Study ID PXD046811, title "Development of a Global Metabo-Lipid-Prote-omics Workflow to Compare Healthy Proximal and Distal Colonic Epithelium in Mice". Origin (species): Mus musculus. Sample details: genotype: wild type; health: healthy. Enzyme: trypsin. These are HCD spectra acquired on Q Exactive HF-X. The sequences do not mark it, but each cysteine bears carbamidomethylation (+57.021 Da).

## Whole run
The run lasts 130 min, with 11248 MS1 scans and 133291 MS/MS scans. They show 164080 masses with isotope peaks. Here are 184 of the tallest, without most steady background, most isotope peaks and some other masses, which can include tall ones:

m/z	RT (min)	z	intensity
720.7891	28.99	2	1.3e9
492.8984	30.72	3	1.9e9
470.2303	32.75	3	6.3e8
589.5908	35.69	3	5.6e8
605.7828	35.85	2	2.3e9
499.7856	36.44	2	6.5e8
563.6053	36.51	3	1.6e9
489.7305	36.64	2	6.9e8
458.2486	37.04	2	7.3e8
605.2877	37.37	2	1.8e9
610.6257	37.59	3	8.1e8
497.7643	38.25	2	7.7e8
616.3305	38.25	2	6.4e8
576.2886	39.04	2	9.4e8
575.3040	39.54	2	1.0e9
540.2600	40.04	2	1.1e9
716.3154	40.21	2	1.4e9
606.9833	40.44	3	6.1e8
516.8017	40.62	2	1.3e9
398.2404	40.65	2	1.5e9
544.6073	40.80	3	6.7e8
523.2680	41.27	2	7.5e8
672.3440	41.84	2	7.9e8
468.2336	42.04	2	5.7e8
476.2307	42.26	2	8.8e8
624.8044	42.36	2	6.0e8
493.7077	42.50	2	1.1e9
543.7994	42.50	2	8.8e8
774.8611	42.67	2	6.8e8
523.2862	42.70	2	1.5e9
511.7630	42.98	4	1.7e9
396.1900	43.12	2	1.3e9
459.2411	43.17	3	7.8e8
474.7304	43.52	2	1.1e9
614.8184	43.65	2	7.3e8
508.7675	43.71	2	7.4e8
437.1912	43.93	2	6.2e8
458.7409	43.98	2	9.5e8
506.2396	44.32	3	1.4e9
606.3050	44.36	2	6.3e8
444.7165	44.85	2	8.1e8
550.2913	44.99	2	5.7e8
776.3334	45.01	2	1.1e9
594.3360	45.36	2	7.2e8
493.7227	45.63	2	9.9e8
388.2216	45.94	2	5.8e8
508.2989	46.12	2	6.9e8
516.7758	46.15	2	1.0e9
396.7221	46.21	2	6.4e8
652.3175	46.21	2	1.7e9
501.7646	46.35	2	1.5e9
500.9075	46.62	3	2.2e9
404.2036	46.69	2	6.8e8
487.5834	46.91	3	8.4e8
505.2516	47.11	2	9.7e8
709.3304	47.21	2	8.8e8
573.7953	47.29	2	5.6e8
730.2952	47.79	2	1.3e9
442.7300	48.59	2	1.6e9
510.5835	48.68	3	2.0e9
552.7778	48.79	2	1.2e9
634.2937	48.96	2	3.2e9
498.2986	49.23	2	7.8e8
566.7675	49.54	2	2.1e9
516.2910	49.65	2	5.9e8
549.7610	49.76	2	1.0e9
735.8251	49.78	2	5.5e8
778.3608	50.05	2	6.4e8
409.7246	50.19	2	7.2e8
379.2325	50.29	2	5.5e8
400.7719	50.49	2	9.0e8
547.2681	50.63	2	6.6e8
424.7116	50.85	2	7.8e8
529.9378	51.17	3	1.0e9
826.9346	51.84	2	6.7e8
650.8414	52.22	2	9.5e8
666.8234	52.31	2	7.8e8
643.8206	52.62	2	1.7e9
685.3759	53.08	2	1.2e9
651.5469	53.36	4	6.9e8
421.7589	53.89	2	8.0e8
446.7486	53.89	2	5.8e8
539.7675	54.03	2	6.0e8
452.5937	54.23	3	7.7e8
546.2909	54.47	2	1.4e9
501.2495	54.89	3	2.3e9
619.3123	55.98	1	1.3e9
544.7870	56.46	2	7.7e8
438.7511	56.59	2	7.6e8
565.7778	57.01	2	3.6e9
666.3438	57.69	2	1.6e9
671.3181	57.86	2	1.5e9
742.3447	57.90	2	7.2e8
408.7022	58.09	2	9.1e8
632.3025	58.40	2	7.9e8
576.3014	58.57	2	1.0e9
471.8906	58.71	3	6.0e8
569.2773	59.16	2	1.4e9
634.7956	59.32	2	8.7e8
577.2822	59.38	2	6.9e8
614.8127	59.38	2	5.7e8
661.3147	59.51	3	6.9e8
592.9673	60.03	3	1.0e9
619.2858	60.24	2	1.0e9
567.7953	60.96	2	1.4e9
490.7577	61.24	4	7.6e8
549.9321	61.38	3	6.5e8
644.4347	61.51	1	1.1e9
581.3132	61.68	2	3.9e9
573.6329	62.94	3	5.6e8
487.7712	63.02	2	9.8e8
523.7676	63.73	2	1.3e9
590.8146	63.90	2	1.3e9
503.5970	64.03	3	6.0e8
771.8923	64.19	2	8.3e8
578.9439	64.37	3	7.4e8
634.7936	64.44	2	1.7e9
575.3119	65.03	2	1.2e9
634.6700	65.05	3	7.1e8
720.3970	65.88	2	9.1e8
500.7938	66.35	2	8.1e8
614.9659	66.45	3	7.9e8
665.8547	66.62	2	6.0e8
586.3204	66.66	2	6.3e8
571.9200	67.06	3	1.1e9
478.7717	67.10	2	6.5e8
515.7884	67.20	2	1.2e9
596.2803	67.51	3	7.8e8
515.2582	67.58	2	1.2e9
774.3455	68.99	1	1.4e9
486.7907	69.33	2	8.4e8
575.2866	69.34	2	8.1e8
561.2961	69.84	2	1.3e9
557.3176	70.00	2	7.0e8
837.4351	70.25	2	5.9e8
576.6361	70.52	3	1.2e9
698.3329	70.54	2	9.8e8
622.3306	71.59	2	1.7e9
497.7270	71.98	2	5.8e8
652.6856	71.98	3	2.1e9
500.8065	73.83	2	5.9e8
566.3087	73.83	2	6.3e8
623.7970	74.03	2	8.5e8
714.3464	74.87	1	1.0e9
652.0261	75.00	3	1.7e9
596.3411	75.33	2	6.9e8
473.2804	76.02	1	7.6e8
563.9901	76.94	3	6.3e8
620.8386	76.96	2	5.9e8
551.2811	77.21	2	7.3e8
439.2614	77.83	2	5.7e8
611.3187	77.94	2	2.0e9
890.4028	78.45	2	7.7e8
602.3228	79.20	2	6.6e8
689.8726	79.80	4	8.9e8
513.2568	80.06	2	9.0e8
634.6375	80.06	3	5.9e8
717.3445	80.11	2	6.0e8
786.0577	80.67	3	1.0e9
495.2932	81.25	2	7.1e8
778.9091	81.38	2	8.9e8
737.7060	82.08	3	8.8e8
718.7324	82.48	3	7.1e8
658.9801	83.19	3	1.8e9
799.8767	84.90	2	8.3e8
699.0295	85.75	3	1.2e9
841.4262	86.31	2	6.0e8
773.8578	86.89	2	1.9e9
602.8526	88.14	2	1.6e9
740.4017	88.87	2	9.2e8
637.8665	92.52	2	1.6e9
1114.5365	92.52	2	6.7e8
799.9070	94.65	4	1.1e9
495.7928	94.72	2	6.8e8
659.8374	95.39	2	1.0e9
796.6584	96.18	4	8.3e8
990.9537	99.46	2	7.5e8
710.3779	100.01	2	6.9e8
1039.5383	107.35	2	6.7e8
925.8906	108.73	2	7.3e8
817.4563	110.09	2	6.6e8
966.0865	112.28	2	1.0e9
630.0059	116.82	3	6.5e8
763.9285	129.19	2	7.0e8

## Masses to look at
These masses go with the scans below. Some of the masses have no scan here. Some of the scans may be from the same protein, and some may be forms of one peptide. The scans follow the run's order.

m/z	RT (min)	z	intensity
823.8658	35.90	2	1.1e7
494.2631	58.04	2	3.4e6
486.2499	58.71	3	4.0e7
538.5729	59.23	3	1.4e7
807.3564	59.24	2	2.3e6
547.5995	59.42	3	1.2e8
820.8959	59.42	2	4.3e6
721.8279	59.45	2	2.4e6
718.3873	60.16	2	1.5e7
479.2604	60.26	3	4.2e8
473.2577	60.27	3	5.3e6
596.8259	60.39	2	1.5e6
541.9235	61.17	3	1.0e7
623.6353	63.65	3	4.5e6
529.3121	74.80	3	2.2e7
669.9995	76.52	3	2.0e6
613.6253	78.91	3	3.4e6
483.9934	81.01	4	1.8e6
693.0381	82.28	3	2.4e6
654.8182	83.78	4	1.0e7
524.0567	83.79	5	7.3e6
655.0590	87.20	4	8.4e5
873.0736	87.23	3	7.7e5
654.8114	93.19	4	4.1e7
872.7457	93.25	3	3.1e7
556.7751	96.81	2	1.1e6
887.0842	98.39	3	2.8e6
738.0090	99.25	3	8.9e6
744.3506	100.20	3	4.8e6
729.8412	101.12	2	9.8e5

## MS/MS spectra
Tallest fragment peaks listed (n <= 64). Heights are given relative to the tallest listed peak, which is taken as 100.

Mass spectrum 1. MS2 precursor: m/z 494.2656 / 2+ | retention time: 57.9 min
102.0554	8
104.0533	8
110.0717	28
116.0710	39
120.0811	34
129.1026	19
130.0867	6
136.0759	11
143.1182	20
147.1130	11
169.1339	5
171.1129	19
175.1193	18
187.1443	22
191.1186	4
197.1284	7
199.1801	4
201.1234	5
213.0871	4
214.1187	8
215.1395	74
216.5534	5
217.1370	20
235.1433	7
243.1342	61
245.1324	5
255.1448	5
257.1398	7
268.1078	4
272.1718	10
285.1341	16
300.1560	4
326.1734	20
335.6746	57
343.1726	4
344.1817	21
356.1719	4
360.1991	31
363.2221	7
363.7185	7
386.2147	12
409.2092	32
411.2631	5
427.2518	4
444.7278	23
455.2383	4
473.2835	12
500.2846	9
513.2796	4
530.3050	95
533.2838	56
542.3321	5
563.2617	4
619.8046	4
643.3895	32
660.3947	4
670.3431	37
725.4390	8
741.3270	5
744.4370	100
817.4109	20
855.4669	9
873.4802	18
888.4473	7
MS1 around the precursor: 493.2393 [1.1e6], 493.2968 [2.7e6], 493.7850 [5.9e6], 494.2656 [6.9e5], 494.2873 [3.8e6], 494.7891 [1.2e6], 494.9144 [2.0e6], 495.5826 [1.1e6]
Call: VAFHFNPR [99%]
Peak labels:
110.07,imm H
120.08,imm F
143.12,a2
171.11,b2
175.12,y1
255.14,y2-17
272.17,y2
335.67,y5^2
356.17,internal-AFH
386.21,y3
409.21,y6^2
444.73,y7^2
455.24,b4
533.28,y4
670.34,y5
817.41,y6
888.45,y7

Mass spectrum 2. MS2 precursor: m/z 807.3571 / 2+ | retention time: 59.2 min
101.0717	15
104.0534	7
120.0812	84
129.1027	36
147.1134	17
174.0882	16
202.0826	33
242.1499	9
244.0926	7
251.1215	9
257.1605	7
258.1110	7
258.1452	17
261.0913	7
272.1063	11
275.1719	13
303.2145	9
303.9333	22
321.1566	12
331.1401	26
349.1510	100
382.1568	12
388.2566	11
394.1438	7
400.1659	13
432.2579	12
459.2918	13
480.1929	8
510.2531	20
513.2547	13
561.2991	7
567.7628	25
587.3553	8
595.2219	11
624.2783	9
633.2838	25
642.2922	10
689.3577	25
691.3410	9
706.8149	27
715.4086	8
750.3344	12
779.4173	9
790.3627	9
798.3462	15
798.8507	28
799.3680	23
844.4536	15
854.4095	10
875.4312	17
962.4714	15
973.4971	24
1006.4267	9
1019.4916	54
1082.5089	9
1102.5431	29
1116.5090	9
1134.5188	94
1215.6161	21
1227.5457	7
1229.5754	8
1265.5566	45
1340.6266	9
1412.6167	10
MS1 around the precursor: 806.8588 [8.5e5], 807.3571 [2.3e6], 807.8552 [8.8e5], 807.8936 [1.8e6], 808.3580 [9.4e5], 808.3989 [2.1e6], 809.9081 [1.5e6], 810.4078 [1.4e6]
Call: NSFMN(deam)GSWGAEERK [99%]
Peak labels:
104.05,imm M
120.08,imm F
129.10,y1-18
147.11,y1
174.09,a2
202.08,b2
258.11,internal-GAE
303.21,y2
321.16,a3
331.14,b3-18
349.15,b3
394.14,internal-FMN(deam)
432.26,y3
480.19,b4
510.25,y9^2
561.30,y4
567.76,y10^2
595.22,b5
624.28,y11-18^2
633.28,y11^2
689.36,y6
706.81,y12^2
750.33,y13^2
798.35,precursor-18^2
798.85,precursor-18^2 iso1
875.43,y7
962.47,y8
1019.49,y9
1116.51,y10-18
1134.52,y10
1265.56,y11
1412.62,y12

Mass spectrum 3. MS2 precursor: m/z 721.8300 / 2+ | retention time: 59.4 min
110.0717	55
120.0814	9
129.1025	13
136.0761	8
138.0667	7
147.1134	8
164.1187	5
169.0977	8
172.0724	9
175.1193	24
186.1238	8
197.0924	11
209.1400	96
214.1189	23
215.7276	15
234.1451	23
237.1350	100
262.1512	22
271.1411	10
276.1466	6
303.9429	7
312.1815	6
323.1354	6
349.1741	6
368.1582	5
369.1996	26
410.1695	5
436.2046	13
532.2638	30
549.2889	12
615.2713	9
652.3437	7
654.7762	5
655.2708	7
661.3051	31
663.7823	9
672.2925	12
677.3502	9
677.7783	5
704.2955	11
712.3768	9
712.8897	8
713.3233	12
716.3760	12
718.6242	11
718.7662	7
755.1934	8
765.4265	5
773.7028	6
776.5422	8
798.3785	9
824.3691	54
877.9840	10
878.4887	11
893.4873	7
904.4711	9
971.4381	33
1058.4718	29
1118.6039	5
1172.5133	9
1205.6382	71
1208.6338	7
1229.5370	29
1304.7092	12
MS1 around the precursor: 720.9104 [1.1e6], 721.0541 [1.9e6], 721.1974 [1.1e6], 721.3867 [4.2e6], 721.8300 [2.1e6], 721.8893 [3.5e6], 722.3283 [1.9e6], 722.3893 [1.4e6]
Call: VNGNSFYEYGHR [99%]
Peak labels:
110.07,imm H
120.08,imm F
136.08,imm Y
172.07,internal-NG
175.12,y1
186.12,a2
197.09,b2-17
214.12,b2
271.14,b3
312.18,y2
368.16,b4-17
369.20,y3
532.26,y4
615.27,y10^2
661.31,y5
663.78,y11-17^2
672.29,y11^2
824.37,y6
971.44,y7
1058.47,y8
1172.51,y9
1229.54,y10

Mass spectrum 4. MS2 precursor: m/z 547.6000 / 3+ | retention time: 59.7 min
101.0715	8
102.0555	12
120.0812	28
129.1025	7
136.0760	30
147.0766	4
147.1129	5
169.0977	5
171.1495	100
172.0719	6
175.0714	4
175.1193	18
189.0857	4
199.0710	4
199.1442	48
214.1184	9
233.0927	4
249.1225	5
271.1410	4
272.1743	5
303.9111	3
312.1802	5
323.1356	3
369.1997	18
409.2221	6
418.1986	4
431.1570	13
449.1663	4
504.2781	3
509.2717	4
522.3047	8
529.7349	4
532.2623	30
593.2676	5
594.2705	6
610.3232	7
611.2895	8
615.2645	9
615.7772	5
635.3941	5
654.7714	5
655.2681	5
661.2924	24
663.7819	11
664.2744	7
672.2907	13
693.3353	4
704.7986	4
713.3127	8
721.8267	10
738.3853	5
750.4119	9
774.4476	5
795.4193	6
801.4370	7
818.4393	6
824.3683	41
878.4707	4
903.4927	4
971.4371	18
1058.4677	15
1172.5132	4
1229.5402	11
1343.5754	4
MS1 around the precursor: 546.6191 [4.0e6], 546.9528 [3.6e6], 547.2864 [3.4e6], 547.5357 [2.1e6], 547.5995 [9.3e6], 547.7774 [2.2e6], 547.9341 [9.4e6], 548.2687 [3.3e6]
Against scan 3, this peptide measures about 198.13 Da heavier. The two peak together, so the shorter may have broken off the longer in the ion source. Shared peaks include that scan's y4, y6, y7, y8, y9, y10, y10^2 and y11^2.
Call: VVVNGNSFYEYGHR [99%]
Peak labels:
102.06,imm E
120.08,imm F
136.08,imm Y
171.15,a2
172.07,internal-NG
175.12,y1
199.14,b2
214.12,internal-VN
271.14,internal-VNG
312.18,y2
369.20,y3
529.73,y8^2
532.26,y4
615.26,y10^2
663.78,y11-17^2
672.29,y11^2
713.31,y12-17^2
721.83,y12^2
824.37,y6
971.44,y7
1058.47,y8
1172.51,y9
1229.54,y10
1343.58,y11

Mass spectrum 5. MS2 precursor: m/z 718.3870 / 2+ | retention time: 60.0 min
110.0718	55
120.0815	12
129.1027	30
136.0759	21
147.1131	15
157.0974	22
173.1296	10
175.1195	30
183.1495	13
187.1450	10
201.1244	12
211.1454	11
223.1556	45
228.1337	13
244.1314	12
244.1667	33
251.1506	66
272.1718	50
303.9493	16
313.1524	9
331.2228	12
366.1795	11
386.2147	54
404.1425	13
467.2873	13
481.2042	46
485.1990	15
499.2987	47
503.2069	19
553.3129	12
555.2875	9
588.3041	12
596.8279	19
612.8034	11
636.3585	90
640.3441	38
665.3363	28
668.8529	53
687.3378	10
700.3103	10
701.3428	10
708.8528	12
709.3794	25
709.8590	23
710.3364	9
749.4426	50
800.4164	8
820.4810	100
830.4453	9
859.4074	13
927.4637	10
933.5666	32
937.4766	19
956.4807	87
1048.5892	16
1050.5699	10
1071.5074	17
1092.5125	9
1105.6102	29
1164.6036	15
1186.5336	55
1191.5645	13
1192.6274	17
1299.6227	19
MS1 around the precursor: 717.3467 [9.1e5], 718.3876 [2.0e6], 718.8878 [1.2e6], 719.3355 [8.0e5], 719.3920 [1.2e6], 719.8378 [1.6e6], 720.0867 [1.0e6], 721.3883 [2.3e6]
Call: VGSSGDIALHLNPR [99%]
Peak labels:
110.07,imm H
129.10,a2
157.10,b2
175.12,y1
223.16,internal-LH-28
228.13,internal-LN
244.13,b3
251.15,internal-LH
272.17,y2
313.15,b4-18
386.21,y3
467.29,y8^2
485.20,b6-18
499.30,y4
503.21,b6
553.31,y10^2
596.83,y11^2
636.36,y5
640.34,y12^2
668.85,y13^2
687.34,b8
709.38,precursor-18^2
749.44,y6
800.42,b9
820.48,y7
933.57,y8
937.48,b10
1048.59,y9
1050.57,b11
1105.61,y10
1164.60,b12

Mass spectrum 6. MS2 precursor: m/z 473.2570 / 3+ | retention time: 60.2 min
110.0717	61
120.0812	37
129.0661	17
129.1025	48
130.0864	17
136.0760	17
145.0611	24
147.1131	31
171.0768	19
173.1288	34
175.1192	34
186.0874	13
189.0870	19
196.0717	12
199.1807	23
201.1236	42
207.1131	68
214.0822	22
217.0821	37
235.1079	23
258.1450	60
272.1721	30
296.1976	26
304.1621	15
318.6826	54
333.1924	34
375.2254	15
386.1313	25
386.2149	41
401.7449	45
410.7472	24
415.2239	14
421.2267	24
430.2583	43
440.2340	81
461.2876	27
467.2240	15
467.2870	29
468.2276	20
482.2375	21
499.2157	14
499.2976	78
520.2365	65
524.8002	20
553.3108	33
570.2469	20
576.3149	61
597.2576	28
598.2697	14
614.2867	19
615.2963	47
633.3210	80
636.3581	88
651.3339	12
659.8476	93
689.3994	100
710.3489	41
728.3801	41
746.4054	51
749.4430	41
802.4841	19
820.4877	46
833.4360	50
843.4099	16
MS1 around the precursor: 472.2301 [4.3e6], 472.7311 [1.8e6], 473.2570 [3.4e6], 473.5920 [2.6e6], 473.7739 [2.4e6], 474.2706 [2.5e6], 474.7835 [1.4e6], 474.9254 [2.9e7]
Call: VGSS(-h2o)GDIALHLNPR [45%]; or VGS(-h2o)SGDIALHLNPR [45%]
Peak labels under the best match:
110.07,imm H
129.10,a2
175.12,y1
196.07,internal-GSS(-h2o)-18
214.08,internal-GSS(-h2o)
272.17,y2
318.68,y5^2
375.23,y6^2
386.21,y3
410.75,y7^2
421.23,y12^3
440.23,y13^3
467.29,y8^2
499.30,y4
524.80,y9^2
553.31,y10^2
636.36,y5
651.33,y13-17^2
659.85,y13^2
749.44,y6
820.49,y7

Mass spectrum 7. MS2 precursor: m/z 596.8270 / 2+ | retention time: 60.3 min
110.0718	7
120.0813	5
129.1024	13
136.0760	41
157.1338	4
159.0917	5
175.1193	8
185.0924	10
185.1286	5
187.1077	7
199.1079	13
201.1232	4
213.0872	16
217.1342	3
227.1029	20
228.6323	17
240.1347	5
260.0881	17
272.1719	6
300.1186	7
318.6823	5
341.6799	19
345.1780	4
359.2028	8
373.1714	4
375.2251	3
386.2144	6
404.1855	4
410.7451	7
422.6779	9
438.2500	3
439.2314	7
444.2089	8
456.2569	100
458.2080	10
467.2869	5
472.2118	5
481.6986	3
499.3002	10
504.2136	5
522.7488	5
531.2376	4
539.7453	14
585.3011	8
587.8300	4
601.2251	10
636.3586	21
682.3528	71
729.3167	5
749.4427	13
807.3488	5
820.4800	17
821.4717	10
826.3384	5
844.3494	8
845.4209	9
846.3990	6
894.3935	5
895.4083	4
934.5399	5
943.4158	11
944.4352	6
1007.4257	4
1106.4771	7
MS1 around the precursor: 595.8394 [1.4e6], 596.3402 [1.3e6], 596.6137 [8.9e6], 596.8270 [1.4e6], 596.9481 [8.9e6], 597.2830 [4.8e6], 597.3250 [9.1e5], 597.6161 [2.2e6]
Relative to scan 5, this peptide measures about 243.12 Da lighter. Shared peaks include scan 5's y1, y2, y3, y4, y5, y6, y7 and y8^2. Moved by the same mass: scan 5's b6 to 260.09 (b3 here), b8 to 444.21 (b5 here).
Call: SGDIALHLNPR [99%]
Peak labels:
110.07,imm H
175.12,y1
260.09,b3
272.17,y2
318.68,y5^2
345.18,a4
373.17,b4
375.23,y6^2
386.21,y3
410.75,y7^2
444.21,b5
467.29,y8^2
499.30,y4
636.36,y5
749.44,y6
820.48,y7

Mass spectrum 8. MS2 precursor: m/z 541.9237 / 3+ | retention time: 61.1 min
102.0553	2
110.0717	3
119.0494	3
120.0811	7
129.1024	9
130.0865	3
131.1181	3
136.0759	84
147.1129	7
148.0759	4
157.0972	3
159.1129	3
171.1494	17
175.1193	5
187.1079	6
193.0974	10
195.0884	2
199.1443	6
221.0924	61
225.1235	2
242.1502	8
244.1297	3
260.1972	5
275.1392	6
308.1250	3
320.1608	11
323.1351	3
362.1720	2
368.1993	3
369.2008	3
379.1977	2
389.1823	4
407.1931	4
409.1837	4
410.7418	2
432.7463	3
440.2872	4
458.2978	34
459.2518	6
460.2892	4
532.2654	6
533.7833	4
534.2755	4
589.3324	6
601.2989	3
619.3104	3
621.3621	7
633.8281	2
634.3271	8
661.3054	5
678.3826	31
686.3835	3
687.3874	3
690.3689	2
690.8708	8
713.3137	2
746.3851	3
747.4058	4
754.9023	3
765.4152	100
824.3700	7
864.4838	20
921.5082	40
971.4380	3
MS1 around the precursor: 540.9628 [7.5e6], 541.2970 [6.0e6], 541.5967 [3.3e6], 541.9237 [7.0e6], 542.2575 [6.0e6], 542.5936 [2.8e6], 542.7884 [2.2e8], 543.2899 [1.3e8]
Call: VVVN(-nh3)GNSFYEYGHR [35%]; or VVVNGN(-nh3)SFYEYGHR [35%]
Peak labels under the best match:
102.06,imm E
110.07,imm H
120.08,imm F
136.08,imm Y
171.15,a2
175.12,y1
199.14,b2
369.20,y3
532.27,y4
661.31,y5
713.31,y12^2
824.37,y6
971.44,y7

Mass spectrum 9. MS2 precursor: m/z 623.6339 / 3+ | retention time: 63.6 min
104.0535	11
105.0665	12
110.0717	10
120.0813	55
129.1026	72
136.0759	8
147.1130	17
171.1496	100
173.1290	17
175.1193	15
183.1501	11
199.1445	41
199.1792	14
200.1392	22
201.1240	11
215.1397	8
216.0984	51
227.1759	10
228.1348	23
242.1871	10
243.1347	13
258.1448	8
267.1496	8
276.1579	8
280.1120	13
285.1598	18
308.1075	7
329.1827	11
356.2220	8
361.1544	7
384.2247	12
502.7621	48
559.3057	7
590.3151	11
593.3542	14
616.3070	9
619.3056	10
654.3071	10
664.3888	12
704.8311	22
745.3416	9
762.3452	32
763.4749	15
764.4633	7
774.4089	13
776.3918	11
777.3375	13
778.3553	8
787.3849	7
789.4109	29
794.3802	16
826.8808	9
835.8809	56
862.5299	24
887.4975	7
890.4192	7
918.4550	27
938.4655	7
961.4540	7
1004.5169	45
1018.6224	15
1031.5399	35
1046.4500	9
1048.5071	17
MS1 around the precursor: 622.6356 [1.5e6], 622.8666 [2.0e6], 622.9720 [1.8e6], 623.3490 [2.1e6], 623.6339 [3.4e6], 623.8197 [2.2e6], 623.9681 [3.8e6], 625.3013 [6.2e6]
Call: VVFN(deam)TMQSGQWGKEEK [99%]
Peak labels:
104.05,imm M
120.08,imm F
129.10,y1-18
147.11,y1
171.15,a2
199.14,b2
258.14,y2-18
267.15,y4^2
276.16,y2
361.15,internal-TMQ
590.32,y5
654.31,y11^2
704.83,y12^2
762.35,y13^2
776.39,y6
826.88,y14-18^2
835.88,y14^2
1048.51,y9

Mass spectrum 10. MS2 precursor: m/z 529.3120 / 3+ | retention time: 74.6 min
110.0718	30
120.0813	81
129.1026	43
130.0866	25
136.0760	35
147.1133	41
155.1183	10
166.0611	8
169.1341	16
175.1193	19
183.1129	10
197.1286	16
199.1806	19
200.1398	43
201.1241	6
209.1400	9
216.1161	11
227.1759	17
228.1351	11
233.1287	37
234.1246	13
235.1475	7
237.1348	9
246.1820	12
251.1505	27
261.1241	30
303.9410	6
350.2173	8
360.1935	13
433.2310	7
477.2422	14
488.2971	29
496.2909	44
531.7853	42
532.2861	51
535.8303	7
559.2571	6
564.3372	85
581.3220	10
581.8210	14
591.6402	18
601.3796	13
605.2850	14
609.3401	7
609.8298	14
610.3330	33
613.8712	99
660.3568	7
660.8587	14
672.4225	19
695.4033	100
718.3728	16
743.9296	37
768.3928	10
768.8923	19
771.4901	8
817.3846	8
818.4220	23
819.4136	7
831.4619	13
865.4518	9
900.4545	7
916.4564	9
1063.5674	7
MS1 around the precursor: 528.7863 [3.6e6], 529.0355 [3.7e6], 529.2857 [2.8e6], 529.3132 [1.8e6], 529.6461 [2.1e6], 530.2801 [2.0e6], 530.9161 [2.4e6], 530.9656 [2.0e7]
Call: VPYVGALQGGLTVRR [90%]
Peak labels:
136.08,imm Y
169.13,a2
175.12,y1
197.13,b2
228.14,internal-VGA
360.19,b3
496.29,y14^3
535.83,y10^2
564.34,y11^2
613.87,y12^2
695.40,y13^2
743.93,y14^2

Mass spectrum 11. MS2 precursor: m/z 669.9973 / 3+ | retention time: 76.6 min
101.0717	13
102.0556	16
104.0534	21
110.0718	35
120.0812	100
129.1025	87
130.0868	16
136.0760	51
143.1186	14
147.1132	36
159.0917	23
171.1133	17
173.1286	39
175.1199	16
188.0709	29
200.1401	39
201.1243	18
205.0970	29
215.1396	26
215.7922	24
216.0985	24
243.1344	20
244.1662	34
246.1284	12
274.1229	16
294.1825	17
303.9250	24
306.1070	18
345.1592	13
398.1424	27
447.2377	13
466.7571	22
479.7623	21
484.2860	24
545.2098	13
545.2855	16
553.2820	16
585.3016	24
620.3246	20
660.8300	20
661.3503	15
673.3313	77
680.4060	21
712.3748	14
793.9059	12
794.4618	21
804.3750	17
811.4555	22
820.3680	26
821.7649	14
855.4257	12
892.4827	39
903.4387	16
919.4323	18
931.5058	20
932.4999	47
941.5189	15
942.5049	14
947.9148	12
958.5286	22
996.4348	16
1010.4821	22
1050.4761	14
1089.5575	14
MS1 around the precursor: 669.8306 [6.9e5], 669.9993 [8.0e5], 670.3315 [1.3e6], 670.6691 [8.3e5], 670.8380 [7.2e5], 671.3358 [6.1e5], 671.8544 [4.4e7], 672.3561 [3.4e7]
Call: GKHFELVFMVM(ox)PEHYK [80%]; or GKHFELVFM(ox)VMPEHYK [15%]
Peak labels under the best match:
102.06,imm E
104.05,imm M
110.07,imm H
120.08,imm F
129.10,y1-18
130.09,y1-17
136.08,imm Y
147.11,y1
447.24,y3
479.76,b8^2
545.29,b9^2
673.33,y5
712.37,b6
811.46,b7
820.37,y6
903.44,y14-17^2
919.43,y7
958.53,b8
1050.48,y8
1089.56,b9

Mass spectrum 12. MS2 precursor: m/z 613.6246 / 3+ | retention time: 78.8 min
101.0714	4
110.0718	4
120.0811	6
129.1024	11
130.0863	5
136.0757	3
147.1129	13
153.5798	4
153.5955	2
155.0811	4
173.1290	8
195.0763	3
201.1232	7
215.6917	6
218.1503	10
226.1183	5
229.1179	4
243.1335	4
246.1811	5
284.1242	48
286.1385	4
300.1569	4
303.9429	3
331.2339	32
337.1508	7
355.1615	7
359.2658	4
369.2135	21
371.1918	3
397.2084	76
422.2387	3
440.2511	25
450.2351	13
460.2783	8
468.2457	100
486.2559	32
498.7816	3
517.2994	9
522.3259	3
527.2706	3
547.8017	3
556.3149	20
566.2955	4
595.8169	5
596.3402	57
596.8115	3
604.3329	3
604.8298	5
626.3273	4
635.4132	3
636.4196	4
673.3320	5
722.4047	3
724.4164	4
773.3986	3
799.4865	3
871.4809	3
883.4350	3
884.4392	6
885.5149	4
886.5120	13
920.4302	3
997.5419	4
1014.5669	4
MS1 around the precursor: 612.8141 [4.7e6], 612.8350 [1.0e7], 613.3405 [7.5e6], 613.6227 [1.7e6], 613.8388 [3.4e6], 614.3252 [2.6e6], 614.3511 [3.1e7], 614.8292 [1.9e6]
Call: HFELVFM(ox)VM(ox)PEHYK [90%]
Peak labels:
110.07,imm H
120.08,imm F
129.10,y1-18
130.09,y1-17
136.08,imm Y
147.11,y1
527.27,b4
626.33,b5
673.33,y5
773.40,b6
920.43,b7
Probable co-eluting peptide: NPQSYLYLVK/2 at m/z 612.84, with y2 246.18, y3 359.27, y4 522.33, y5 635.41, y7 885.51

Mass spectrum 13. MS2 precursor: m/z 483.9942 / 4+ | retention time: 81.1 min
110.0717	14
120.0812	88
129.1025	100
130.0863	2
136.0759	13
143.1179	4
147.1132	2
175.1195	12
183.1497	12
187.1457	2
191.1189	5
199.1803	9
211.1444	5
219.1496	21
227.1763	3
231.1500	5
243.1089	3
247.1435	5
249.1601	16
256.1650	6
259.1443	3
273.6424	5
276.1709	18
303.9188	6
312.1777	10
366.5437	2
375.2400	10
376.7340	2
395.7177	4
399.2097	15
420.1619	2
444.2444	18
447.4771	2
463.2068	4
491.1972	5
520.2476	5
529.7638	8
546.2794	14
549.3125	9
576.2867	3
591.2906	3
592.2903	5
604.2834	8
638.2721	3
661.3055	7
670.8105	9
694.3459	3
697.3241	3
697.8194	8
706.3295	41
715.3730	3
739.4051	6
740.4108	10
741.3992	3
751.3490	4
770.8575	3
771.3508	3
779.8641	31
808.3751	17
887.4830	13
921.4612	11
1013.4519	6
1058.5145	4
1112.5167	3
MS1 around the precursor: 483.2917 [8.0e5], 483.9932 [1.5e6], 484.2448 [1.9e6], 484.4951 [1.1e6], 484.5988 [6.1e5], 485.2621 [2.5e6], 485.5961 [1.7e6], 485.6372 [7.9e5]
Call: FKVFAN(-nh3)GQHLFDFSHR [45%]; or FKVFANGQ(-nh3)HLFDFSHR [30%]
Peak labels under the best match:
110.07,imm H
120.08,imm F
175.12,y1
219.15,internal-VF-28
247.14,internal-VF
259.14,b2-17
273.64,y4^2
276.17,b2
312.18,y2
375.24,b3
399.21,y3
420.16,internal-N(-nh3)GQH
520.25,y13^3
529.76,y8^2
546.28,y4
661.31,y5
670.81,y11^2
694.35,b12^2
697.32,y12-18^2
697.82,y12-17^2
706.33,y12^2
770.86,y13-18^2
771.35,y13-17^2
779.86,y13^2
808.38,y6
921.46,y7
1058.51,y8

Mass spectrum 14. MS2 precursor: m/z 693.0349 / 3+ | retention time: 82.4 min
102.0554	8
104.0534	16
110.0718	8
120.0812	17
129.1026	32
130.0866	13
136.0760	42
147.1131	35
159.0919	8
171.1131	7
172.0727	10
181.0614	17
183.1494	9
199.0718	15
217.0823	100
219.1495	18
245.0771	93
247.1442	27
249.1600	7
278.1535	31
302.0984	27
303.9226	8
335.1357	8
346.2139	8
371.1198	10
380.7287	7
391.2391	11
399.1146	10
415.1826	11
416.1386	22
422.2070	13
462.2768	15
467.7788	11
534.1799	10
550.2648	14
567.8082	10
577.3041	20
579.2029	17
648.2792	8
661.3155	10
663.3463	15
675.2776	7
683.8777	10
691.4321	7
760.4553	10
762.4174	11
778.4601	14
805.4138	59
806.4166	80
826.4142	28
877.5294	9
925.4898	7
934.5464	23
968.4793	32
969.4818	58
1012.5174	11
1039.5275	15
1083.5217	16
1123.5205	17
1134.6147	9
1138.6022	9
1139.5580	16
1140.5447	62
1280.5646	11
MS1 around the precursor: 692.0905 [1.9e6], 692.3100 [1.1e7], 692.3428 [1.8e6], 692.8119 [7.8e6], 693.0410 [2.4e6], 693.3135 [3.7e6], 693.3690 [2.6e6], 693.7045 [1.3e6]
Call: RPIPGGLSVGMSVYIQGM(ox)AK [99%]
Peak labels:
104.05,imm M
129.10,y1-18
130.09,y1-17
136.08,imm Y
147.11,y1
346.21,b7^2
380.73,b8-18^2
422.21,y4
467.78,b10^2
550.26,y5
567.81,b12-18^2
663.35,y6
691.43,b7
760.46,b8-18
762.42,y7-64
778.46,b8
826.41,y7
877.53,b9
925.49,y8
934.55,b10
1012.52,y9
1134.61,b12-18
Probable co-eluting peptide: DEGNYLDDALMK/2 at m/z 692.31, with b2 245.08, y2 278.15, b3 302.10, y3 391.24, y4 462.28, y5 577.30, b5 579.20, y7 805.41, y8 968.48

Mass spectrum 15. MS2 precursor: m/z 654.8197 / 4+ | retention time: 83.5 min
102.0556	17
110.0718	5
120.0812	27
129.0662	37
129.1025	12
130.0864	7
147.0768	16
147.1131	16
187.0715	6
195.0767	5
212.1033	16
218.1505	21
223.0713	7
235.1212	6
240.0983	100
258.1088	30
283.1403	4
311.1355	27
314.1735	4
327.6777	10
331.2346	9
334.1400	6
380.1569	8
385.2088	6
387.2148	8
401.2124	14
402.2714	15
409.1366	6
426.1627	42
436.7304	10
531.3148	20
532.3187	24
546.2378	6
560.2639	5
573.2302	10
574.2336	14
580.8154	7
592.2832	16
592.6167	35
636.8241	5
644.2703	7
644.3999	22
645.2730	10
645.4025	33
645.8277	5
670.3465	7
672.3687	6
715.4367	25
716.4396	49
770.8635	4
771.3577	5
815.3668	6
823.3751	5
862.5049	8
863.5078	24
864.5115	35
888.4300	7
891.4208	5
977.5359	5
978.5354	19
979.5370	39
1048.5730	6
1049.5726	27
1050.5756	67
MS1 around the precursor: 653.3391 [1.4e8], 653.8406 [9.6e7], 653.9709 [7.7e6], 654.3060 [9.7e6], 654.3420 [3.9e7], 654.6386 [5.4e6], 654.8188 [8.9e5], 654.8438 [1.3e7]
Call: RFHVNFAVGQDDGADVAFHFNPR [90%]
Peak labels:
110.07,imm H
120.08,imm F
327.68,b5^2
401.21,b6^2
436.73,b7^2
670.35,y5
815.37,b15^2
823.38,y15^2
891.42,b17-18^2
Probable co-eluting peptide: EQADFAIEALAK/2 at m/z 653.34, with y1 147.11, y2 218.15, b2 258.11, y3 331.23, y4 402.27, y5 531.31, y6 644.40, y7 715.44, y8 862.50, y9 977.54, y10 1048.57

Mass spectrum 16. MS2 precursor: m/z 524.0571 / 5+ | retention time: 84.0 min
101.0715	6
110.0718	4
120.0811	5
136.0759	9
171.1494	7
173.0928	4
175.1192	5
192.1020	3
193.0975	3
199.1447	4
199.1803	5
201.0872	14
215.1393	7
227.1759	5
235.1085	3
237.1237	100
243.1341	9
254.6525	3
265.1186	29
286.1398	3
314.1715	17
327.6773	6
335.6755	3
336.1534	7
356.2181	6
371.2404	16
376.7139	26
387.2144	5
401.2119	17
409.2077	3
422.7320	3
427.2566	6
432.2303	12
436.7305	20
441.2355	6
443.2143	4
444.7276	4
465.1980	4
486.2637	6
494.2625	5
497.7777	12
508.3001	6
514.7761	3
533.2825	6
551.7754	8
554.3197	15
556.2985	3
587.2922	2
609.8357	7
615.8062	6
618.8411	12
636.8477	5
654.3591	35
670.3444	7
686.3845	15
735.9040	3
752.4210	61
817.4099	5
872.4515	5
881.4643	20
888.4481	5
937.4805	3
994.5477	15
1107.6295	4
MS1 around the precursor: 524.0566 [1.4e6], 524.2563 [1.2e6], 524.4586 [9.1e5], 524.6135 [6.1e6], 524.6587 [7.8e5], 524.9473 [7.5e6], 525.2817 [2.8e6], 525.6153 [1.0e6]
The same neutral mass as scan 15, at another charge and at about the same time. Recurring here: scan 15's b5^2, b6^2, b7^2 and y5.
Call: RFHVNFAVGQDDGADVAFHFNPR [99%]
Peak labels:
101.07,imm Q
110.07,imm H
120.08,imm F
175.12,y1
286.14,internal-ADV
327.68,b5^2
335.68,y5^2
401.21,b6^2
409.21,y6^2
436.73,b7^2
441.24,b3
444.73,y7^2
486.26,b8^2
494.26,y8^2
514.78,b9^2
533.28,y4
551.78,y9^2
587.29,y10^2
615.81,y11^2
670.34,y5
817.41,y6
872.45,b7
888.45,y7
Probable co-eluting peptide: TYAEILEPFHPVR/3 at m/z 524.61, with b2 265.12, b3 336.15, y3 371.24, b4 465.20, y4 508.30, y6 752.42, y7 881.46, y8 994.55, y9 1107.63

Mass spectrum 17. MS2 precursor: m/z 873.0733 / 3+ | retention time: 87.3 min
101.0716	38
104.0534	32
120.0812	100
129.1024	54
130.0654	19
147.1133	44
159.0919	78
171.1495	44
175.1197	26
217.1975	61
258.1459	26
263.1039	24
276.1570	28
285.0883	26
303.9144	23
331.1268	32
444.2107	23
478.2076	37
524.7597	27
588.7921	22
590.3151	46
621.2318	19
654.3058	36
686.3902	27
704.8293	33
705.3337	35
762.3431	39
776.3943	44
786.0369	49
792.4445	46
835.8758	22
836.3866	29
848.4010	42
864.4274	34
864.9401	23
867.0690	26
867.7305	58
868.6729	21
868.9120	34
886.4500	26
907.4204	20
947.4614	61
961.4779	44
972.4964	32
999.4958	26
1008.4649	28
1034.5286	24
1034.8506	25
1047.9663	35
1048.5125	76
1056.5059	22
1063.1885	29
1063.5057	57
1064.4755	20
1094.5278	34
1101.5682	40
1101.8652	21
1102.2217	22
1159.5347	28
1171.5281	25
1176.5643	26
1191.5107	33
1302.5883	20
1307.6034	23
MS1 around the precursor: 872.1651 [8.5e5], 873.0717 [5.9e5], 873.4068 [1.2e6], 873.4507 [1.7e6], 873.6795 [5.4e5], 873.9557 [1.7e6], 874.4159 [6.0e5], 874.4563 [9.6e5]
Against scan 9, the neutral mass is about 748.32 Da heavier. The peaks in common include scan 9's y2, y5, y6, y9, y11^2, y12^2, y13^2 and y14^2. Moved by the same mass: scan 9's b2 to 947.46 (b8 here).
Call: FDGWDKVVFN(deam)TMQSGQWGKEEK [98%]
Peak labels:
101.07,imm Q
104.05,imm M
120.08,imm F
129.10,y1-18
147.11,y1
159.09,imm W
258.15,y2-18
263.10,b2
276.16,y2
444.21,y7-17^2
524.76,y9^2
588.79,y10^2
590.32,y5
621.23,b5
654.31,y11^2
704.83,y12^2
705.33,y12^2 iso1
762.34,y13^2
776.39,y6
835.88,y14^2
848.40,b7
867.07,precursor-18^3
886.45,y7-18
947.46,b8
961.48,y8
1048.51,y9
1056.51,y18^2
1094.53,b9
1159.53,y10-17
1171.53,b20^2
1176.56,y10
1307.60,y11

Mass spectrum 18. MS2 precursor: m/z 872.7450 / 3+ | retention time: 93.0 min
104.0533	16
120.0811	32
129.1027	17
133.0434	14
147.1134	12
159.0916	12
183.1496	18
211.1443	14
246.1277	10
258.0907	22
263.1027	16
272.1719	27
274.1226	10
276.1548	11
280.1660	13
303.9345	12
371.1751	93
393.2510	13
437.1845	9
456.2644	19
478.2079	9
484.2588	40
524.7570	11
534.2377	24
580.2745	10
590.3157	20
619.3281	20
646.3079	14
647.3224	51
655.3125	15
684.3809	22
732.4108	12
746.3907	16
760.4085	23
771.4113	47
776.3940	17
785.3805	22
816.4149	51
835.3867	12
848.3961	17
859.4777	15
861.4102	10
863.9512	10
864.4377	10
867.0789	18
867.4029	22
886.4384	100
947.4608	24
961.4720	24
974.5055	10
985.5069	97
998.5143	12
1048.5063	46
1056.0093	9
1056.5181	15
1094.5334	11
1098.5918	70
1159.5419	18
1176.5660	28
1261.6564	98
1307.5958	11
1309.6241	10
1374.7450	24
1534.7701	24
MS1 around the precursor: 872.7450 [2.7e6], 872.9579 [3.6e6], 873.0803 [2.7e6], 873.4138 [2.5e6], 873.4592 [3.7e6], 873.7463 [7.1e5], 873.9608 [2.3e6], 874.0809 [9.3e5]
Compared with scan 17, this peptide measures about 0.98 Da lighter. Shared peaks include that scan's y2, y5, y6, y8, y9, y9^2, y10 and y11. Shifted by that mass, divided by the ion's charge: that scan's y14^2 to 835.39, y18^2 to 1056.01.
Call: FDGWDKVVFNTMQSGQWGKEEK [99%]
Peak labels:
104.05,imm M
120.08,imm F
129.10,y1-18
147.11,y1
159.09,imm W
263.10,b2
276.15,y2
524.76,y9^2
580.27,y10-17^2
590.32,y5
646.31,b11-18^2
655.31,b11^2
776.39,y6
785.38,y20^3
835.39,y14^2
848.40,b7
867.08,precursor-17^3
886.44,y7-18
947.46,b8
961.47,y8
998.51,y17^2
1048.51,y9
1056.01,y18^2
1056.52,y18^2 iso1
1094.53,b9
1159.54,y10-17
1176.57,y10
1307.60,y11
1309.62,b11
Probable co-eluting peptide: LPCIYLVDSGGANLPR/2 at m/z 872.96, with b2 211.14, y2 272.17, b3 371.18, b4 484.26, b5 647.32, y7 684.38, b6 760.41, y8 771.41, b7 859.48, b8 974.51, y10 985.51, y11 1098.59, y12 1261.66, y13 1374.75, y14 1534.77

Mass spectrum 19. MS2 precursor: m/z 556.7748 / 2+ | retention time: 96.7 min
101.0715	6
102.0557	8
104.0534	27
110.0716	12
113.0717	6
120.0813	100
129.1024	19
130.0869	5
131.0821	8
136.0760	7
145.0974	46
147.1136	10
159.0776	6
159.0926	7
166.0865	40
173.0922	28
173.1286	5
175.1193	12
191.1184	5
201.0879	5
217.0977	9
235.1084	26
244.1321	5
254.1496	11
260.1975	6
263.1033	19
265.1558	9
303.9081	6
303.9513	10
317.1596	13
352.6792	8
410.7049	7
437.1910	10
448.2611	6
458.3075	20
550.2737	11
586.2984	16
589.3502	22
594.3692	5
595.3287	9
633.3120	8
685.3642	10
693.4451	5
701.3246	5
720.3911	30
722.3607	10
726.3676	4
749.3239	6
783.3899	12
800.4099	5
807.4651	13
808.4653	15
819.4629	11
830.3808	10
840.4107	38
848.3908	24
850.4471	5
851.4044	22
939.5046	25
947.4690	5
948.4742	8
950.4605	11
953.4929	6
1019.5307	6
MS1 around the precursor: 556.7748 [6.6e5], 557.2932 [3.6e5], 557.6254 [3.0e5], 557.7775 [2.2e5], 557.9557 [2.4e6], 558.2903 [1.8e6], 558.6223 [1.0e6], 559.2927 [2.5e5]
Against scan 18, this peptide measures about 1503.68 Da lighter. The peaks in common include that scan's b2, b7 and b8.
Call: FDGWDKVVF [95%]
Peak labels:
120.08,imm F
159.09,imm W
166.09,y1
235.11,a2
263.10,b2
265.16,y2
749.32,b6
830.38,b7-18
848.39,b7
850.45,y7
947.47,b8

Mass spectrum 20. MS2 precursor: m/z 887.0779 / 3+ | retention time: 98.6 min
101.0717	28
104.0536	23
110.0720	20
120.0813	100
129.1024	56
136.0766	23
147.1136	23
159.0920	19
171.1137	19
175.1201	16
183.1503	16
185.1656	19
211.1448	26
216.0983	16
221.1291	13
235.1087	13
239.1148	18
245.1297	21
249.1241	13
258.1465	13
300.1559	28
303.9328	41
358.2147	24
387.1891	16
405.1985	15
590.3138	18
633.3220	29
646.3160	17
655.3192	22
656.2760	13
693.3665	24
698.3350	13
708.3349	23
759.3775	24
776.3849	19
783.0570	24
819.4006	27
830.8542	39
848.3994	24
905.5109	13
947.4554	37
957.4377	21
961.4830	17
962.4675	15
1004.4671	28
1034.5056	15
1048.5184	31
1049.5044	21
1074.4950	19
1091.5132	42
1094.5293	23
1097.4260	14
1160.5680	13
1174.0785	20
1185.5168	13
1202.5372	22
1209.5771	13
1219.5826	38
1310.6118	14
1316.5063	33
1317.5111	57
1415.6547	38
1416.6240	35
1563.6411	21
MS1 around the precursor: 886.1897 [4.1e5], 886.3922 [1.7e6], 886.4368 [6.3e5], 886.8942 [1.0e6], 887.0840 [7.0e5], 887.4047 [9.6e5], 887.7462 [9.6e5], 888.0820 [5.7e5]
Relative to scan 18, the neutral mass is about 43.00 Da heavier. Recurring here: scan 18's b7, b8, b9, b11^2 and y1. Moved by the same mass: that scan's y5 to 633.32, y6 to 819.40, y8 to 1004.47, y9 to 1091.51, y10 to 1219.58.
Call: FDGWDKVVFNTMQSGQWGK(carb)EEK [65%]
Peak labels:
101.07,imm Q
104.05,imm M
120.08,imm F
129.10,y1-18
147.11,y1
159.09,imm W
235.11,a2
258.15,y2-18
387.19,y3-18
405.20,y3
633.32,y5
646.32,b11-18^2
655.32,b11^2
819.40,y6
848.40,b7
947.46,b8
1004.47,y8
1074.50,y9-17
1091.51,y9
1094.53,b9
1202.54,y10-17
1219.58,y10

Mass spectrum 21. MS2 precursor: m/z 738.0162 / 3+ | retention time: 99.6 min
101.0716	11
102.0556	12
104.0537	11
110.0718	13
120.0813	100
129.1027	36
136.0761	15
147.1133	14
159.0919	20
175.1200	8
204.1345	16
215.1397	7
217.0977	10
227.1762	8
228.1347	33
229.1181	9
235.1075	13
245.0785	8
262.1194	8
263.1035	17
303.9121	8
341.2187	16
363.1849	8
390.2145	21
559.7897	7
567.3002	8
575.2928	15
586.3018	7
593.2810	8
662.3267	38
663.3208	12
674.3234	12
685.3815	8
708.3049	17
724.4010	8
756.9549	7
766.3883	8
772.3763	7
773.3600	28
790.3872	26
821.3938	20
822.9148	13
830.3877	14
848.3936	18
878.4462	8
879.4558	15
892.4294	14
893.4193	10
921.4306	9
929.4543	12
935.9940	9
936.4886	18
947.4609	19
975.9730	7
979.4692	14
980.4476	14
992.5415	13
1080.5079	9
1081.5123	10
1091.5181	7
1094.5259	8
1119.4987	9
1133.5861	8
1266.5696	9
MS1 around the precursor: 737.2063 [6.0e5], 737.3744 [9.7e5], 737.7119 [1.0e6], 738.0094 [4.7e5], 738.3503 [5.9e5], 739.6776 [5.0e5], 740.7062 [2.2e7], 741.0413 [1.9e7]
Compared with scan 18, the neutral mass is about 404.19 Da lighter. Recurring here: scan 18's b2, b7, b8, b9 and y1.
Call: FDGWDKVVFNT(-h2o)MQSGQWGK [85%]
Peak labels:
101.07,imm Q
104.05,imm M
120.08,imm F
129.10,y1-18
147.11,y1
159.09,imm W
204.13,y2
235.11,a2
262.12,internal-FN
263.10,b2
390.21,y3
575.29,y5
662.33,y6
772.38,y7-18
773.36,y7-17
790.39,y7
830.39,b7-18
848.39,b7
921.43,y8
929.45,b8-18
947.46,b8
1094.53,b9

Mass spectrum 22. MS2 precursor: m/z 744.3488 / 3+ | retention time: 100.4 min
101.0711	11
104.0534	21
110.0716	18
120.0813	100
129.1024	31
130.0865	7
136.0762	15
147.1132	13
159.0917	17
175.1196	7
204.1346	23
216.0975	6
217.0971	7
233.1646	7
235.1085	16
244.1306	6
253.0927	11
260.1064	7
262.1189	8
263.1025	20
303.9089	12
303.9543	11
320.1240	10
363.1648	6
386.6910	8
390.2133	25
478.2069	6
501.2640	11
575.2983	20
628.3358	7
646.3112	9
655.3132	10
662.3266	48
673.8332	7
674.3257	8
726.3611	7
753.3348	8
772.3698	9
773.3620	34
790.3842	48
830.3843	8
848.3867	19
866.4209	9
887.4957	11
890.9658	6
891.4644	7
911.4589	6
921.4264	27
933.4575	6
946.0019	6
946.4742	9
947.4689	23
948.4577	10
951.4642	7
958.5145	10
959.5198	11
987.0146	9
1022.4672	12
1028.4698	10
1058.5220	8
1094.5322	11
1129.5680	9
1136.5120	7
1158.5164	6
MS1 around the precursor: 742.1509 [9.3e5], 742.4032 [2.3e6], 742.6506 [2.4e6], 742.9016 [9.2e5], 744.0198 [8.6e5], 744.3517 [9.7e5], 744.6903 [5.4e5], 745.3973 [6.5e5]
Call: FDGWDKVVFNTMQSGQWGK via the M+1 peak [90%]
Peak labels:
101.07,imm Q
104.05,imm M
120.08,imm F
129.10,y1-18
130.09,y1-17
147.11,y1
159.09,imm W
204.13,y2
216.10,internal-NT
235.11,a2
244.13,internal-DK
260.11,internal-MQ
262.12,internal-FN
263.10,b2
320.12,b3
363.16,internal-FNT
386.69,y7-18^2
390.21,y3
575.30,y5
646.31,b11-18^2
655.31,b11^2
662.33,y6
772.37,y7-18
773.36,y7-17
790.38,y7
830.38,b7-18
848.39,b7
921.43,y8
947.47,b8
1022.47,y9
1094.53,b9
1136.51,y10

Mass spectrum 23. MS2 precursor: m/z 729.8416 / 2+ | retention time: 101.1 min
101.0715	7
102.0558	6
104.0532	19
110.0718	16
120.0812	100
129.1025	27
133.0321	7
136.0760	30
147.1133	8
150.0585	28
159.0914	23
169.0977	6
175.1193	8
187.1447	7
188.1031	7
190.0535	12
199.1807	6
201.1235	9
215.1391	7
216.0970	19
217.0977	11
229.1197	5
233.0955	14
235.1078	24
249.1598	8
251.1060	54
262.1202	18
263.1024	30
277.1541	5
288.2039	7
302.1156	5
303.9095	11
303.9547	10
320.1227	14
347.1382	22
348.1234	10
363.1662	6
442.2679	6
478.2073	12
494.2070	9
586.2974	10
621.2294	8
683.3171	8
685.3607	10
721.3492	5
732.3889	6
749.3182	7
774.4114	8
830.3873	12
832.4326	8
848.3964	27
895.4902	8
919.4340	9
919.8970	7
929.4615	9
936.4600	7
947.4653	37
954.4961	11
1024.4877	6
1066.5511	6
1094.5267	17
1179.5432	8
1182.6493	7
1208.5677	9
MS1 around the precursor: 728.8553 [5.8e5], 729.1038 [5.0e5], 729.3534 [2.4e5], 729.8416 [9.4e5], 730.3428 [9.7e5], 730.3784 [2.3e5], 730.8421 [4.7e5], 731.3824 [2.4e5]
Relative to scan 19, the neutral mass is about 346.13 Da heavier. Recurring here: scan 19's b2, b6, b7 and b8.
Call: FDGWDKVVFNTM [99%]
Peak labels:
104.05,imm M
120.08,imm F
150.06,y1
159.09,imm W
188.10,internal-NT-28
216.10,internal-NT
233.10,y2-18
235.11,a2
251.11,y2
262.12,internal-FN
263.10,b2
302.12,b3-18
320.12,b3
347.14,y3-18
348.12,y3-17
363.17,internal-FNT
442.27,internal-DKVV
494.21,y4-18
621.23,b5
749.32,b6
830.39,b7-18
848.40,b7
929.46,b8-18
936.46,y8-17
947.47,b8
1094.53,b9
1179.54,y10-17
1208.57,b10

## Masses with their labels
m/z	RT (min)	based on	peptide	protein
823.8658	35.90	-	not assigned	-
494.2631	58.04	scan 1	VAFHFNPR	Lgals4 (or a close relative)
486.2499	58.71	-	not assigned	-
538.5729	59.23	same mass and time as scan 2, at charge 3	NSFMN(deam)GSWGAEERK	Lgals4
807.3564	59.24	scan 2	NSFMN(deam)GSWGAEERK	Lgals4
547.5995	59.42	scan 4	VVVNGNSFYEYGHR	Lgals4
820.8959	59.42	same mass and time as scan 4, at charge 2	VVVNGNSFYEYGHR	Lgals4
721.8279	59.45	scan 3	VNGNSFYEYGHR	Lgals4
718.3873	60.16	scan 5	VGSSGDIALHLNPR	Lgals4
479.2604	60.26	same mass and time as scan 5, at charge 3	VGSSGDIALHLNPR	Lgals4
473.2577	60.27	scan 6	VGSS(-h2o)GDIALHLNPR (site uncertain)	Lgals4
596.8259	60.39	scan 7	SGDIALHLNPR	Lgals4
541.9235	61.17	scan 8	VVVN(-nh3)GNSFYEYGHR (only a guess)	Lgals4, if the peptide is right
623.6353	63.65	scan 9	VVFN(deam)TMQSGQWGKEEK	Lgals4
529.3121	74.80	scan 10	VPYVGALQGGLTVRR	Lgals4
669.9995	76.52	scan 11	GKHFELVFMVM(ox)PEHYK (site uncertain)	Lgals4 (or a close relative)
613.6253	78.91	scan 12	HFELVFM(ox)VM(ox)PEHYK	Lgals4 (or a close relative)
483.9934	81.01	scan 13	FKVFAN(-nh3)GQHLFDFSHR (only a guess)	Lgals4, if the peptide is right
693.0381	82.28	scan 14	RPIPGGLSVGMSVYIQGM(ox)AK	Lgals4
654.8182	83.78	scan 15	RFHVNFAVGQDDGADVAFHFNPR	Lgals4 (or a close relative)
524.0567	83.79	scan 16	RFHVNFAVGQDDGADVAFHFNPR	Lgals4 (or a close relative)
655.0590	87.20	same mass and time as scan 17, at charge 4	FDGWDKVVFN(deam)TMQSGQWGKEEK	Lgals4
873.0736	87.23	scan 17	FDGWDKVVFN(deam)TMQSGQWGKEEK	Lgals4
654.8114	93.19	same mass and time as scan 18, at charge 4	FDGWDKVVFNTMQSGQWGKEEK	Lgals4
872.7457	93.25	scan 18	FDGWDKVVFNTMQSGQWGKEEK	Lgals4
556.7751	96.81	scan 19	FDGWDKVVF	Lgals4 (or a close relative)
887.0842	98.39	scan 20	FDGWDKVVFNTMQSGQWGK(carb)EEK (uncertain)	Lgals4, if the peptide is right
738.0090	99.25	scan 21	FDGWDKVVFNT(-h2o)MQSGQWGK	Lgals4
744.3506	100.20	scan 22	FDGWDKVVFNTMQSGQWGK via the M+1 peak	Lgals4
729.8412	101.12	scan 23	FDGWDKVVFNTM	Lgals4

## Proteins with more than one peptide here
- Scans 1, 2, 3, 4, 5, 6, 7, 9, 10, 11, 12, 14, 15, 16, 17, 18, 19, 21, 22 and 23: 16 peptides of Galectin-4 (Lgals4, Q8K419). These scans cover residues 21-40, 45-89, 98-127, 196-210, 231-244 and 252-265 of its 326 residues. 5 of the peptides could also come from a close relative. Scans 8, 13 and 20 may belong here too.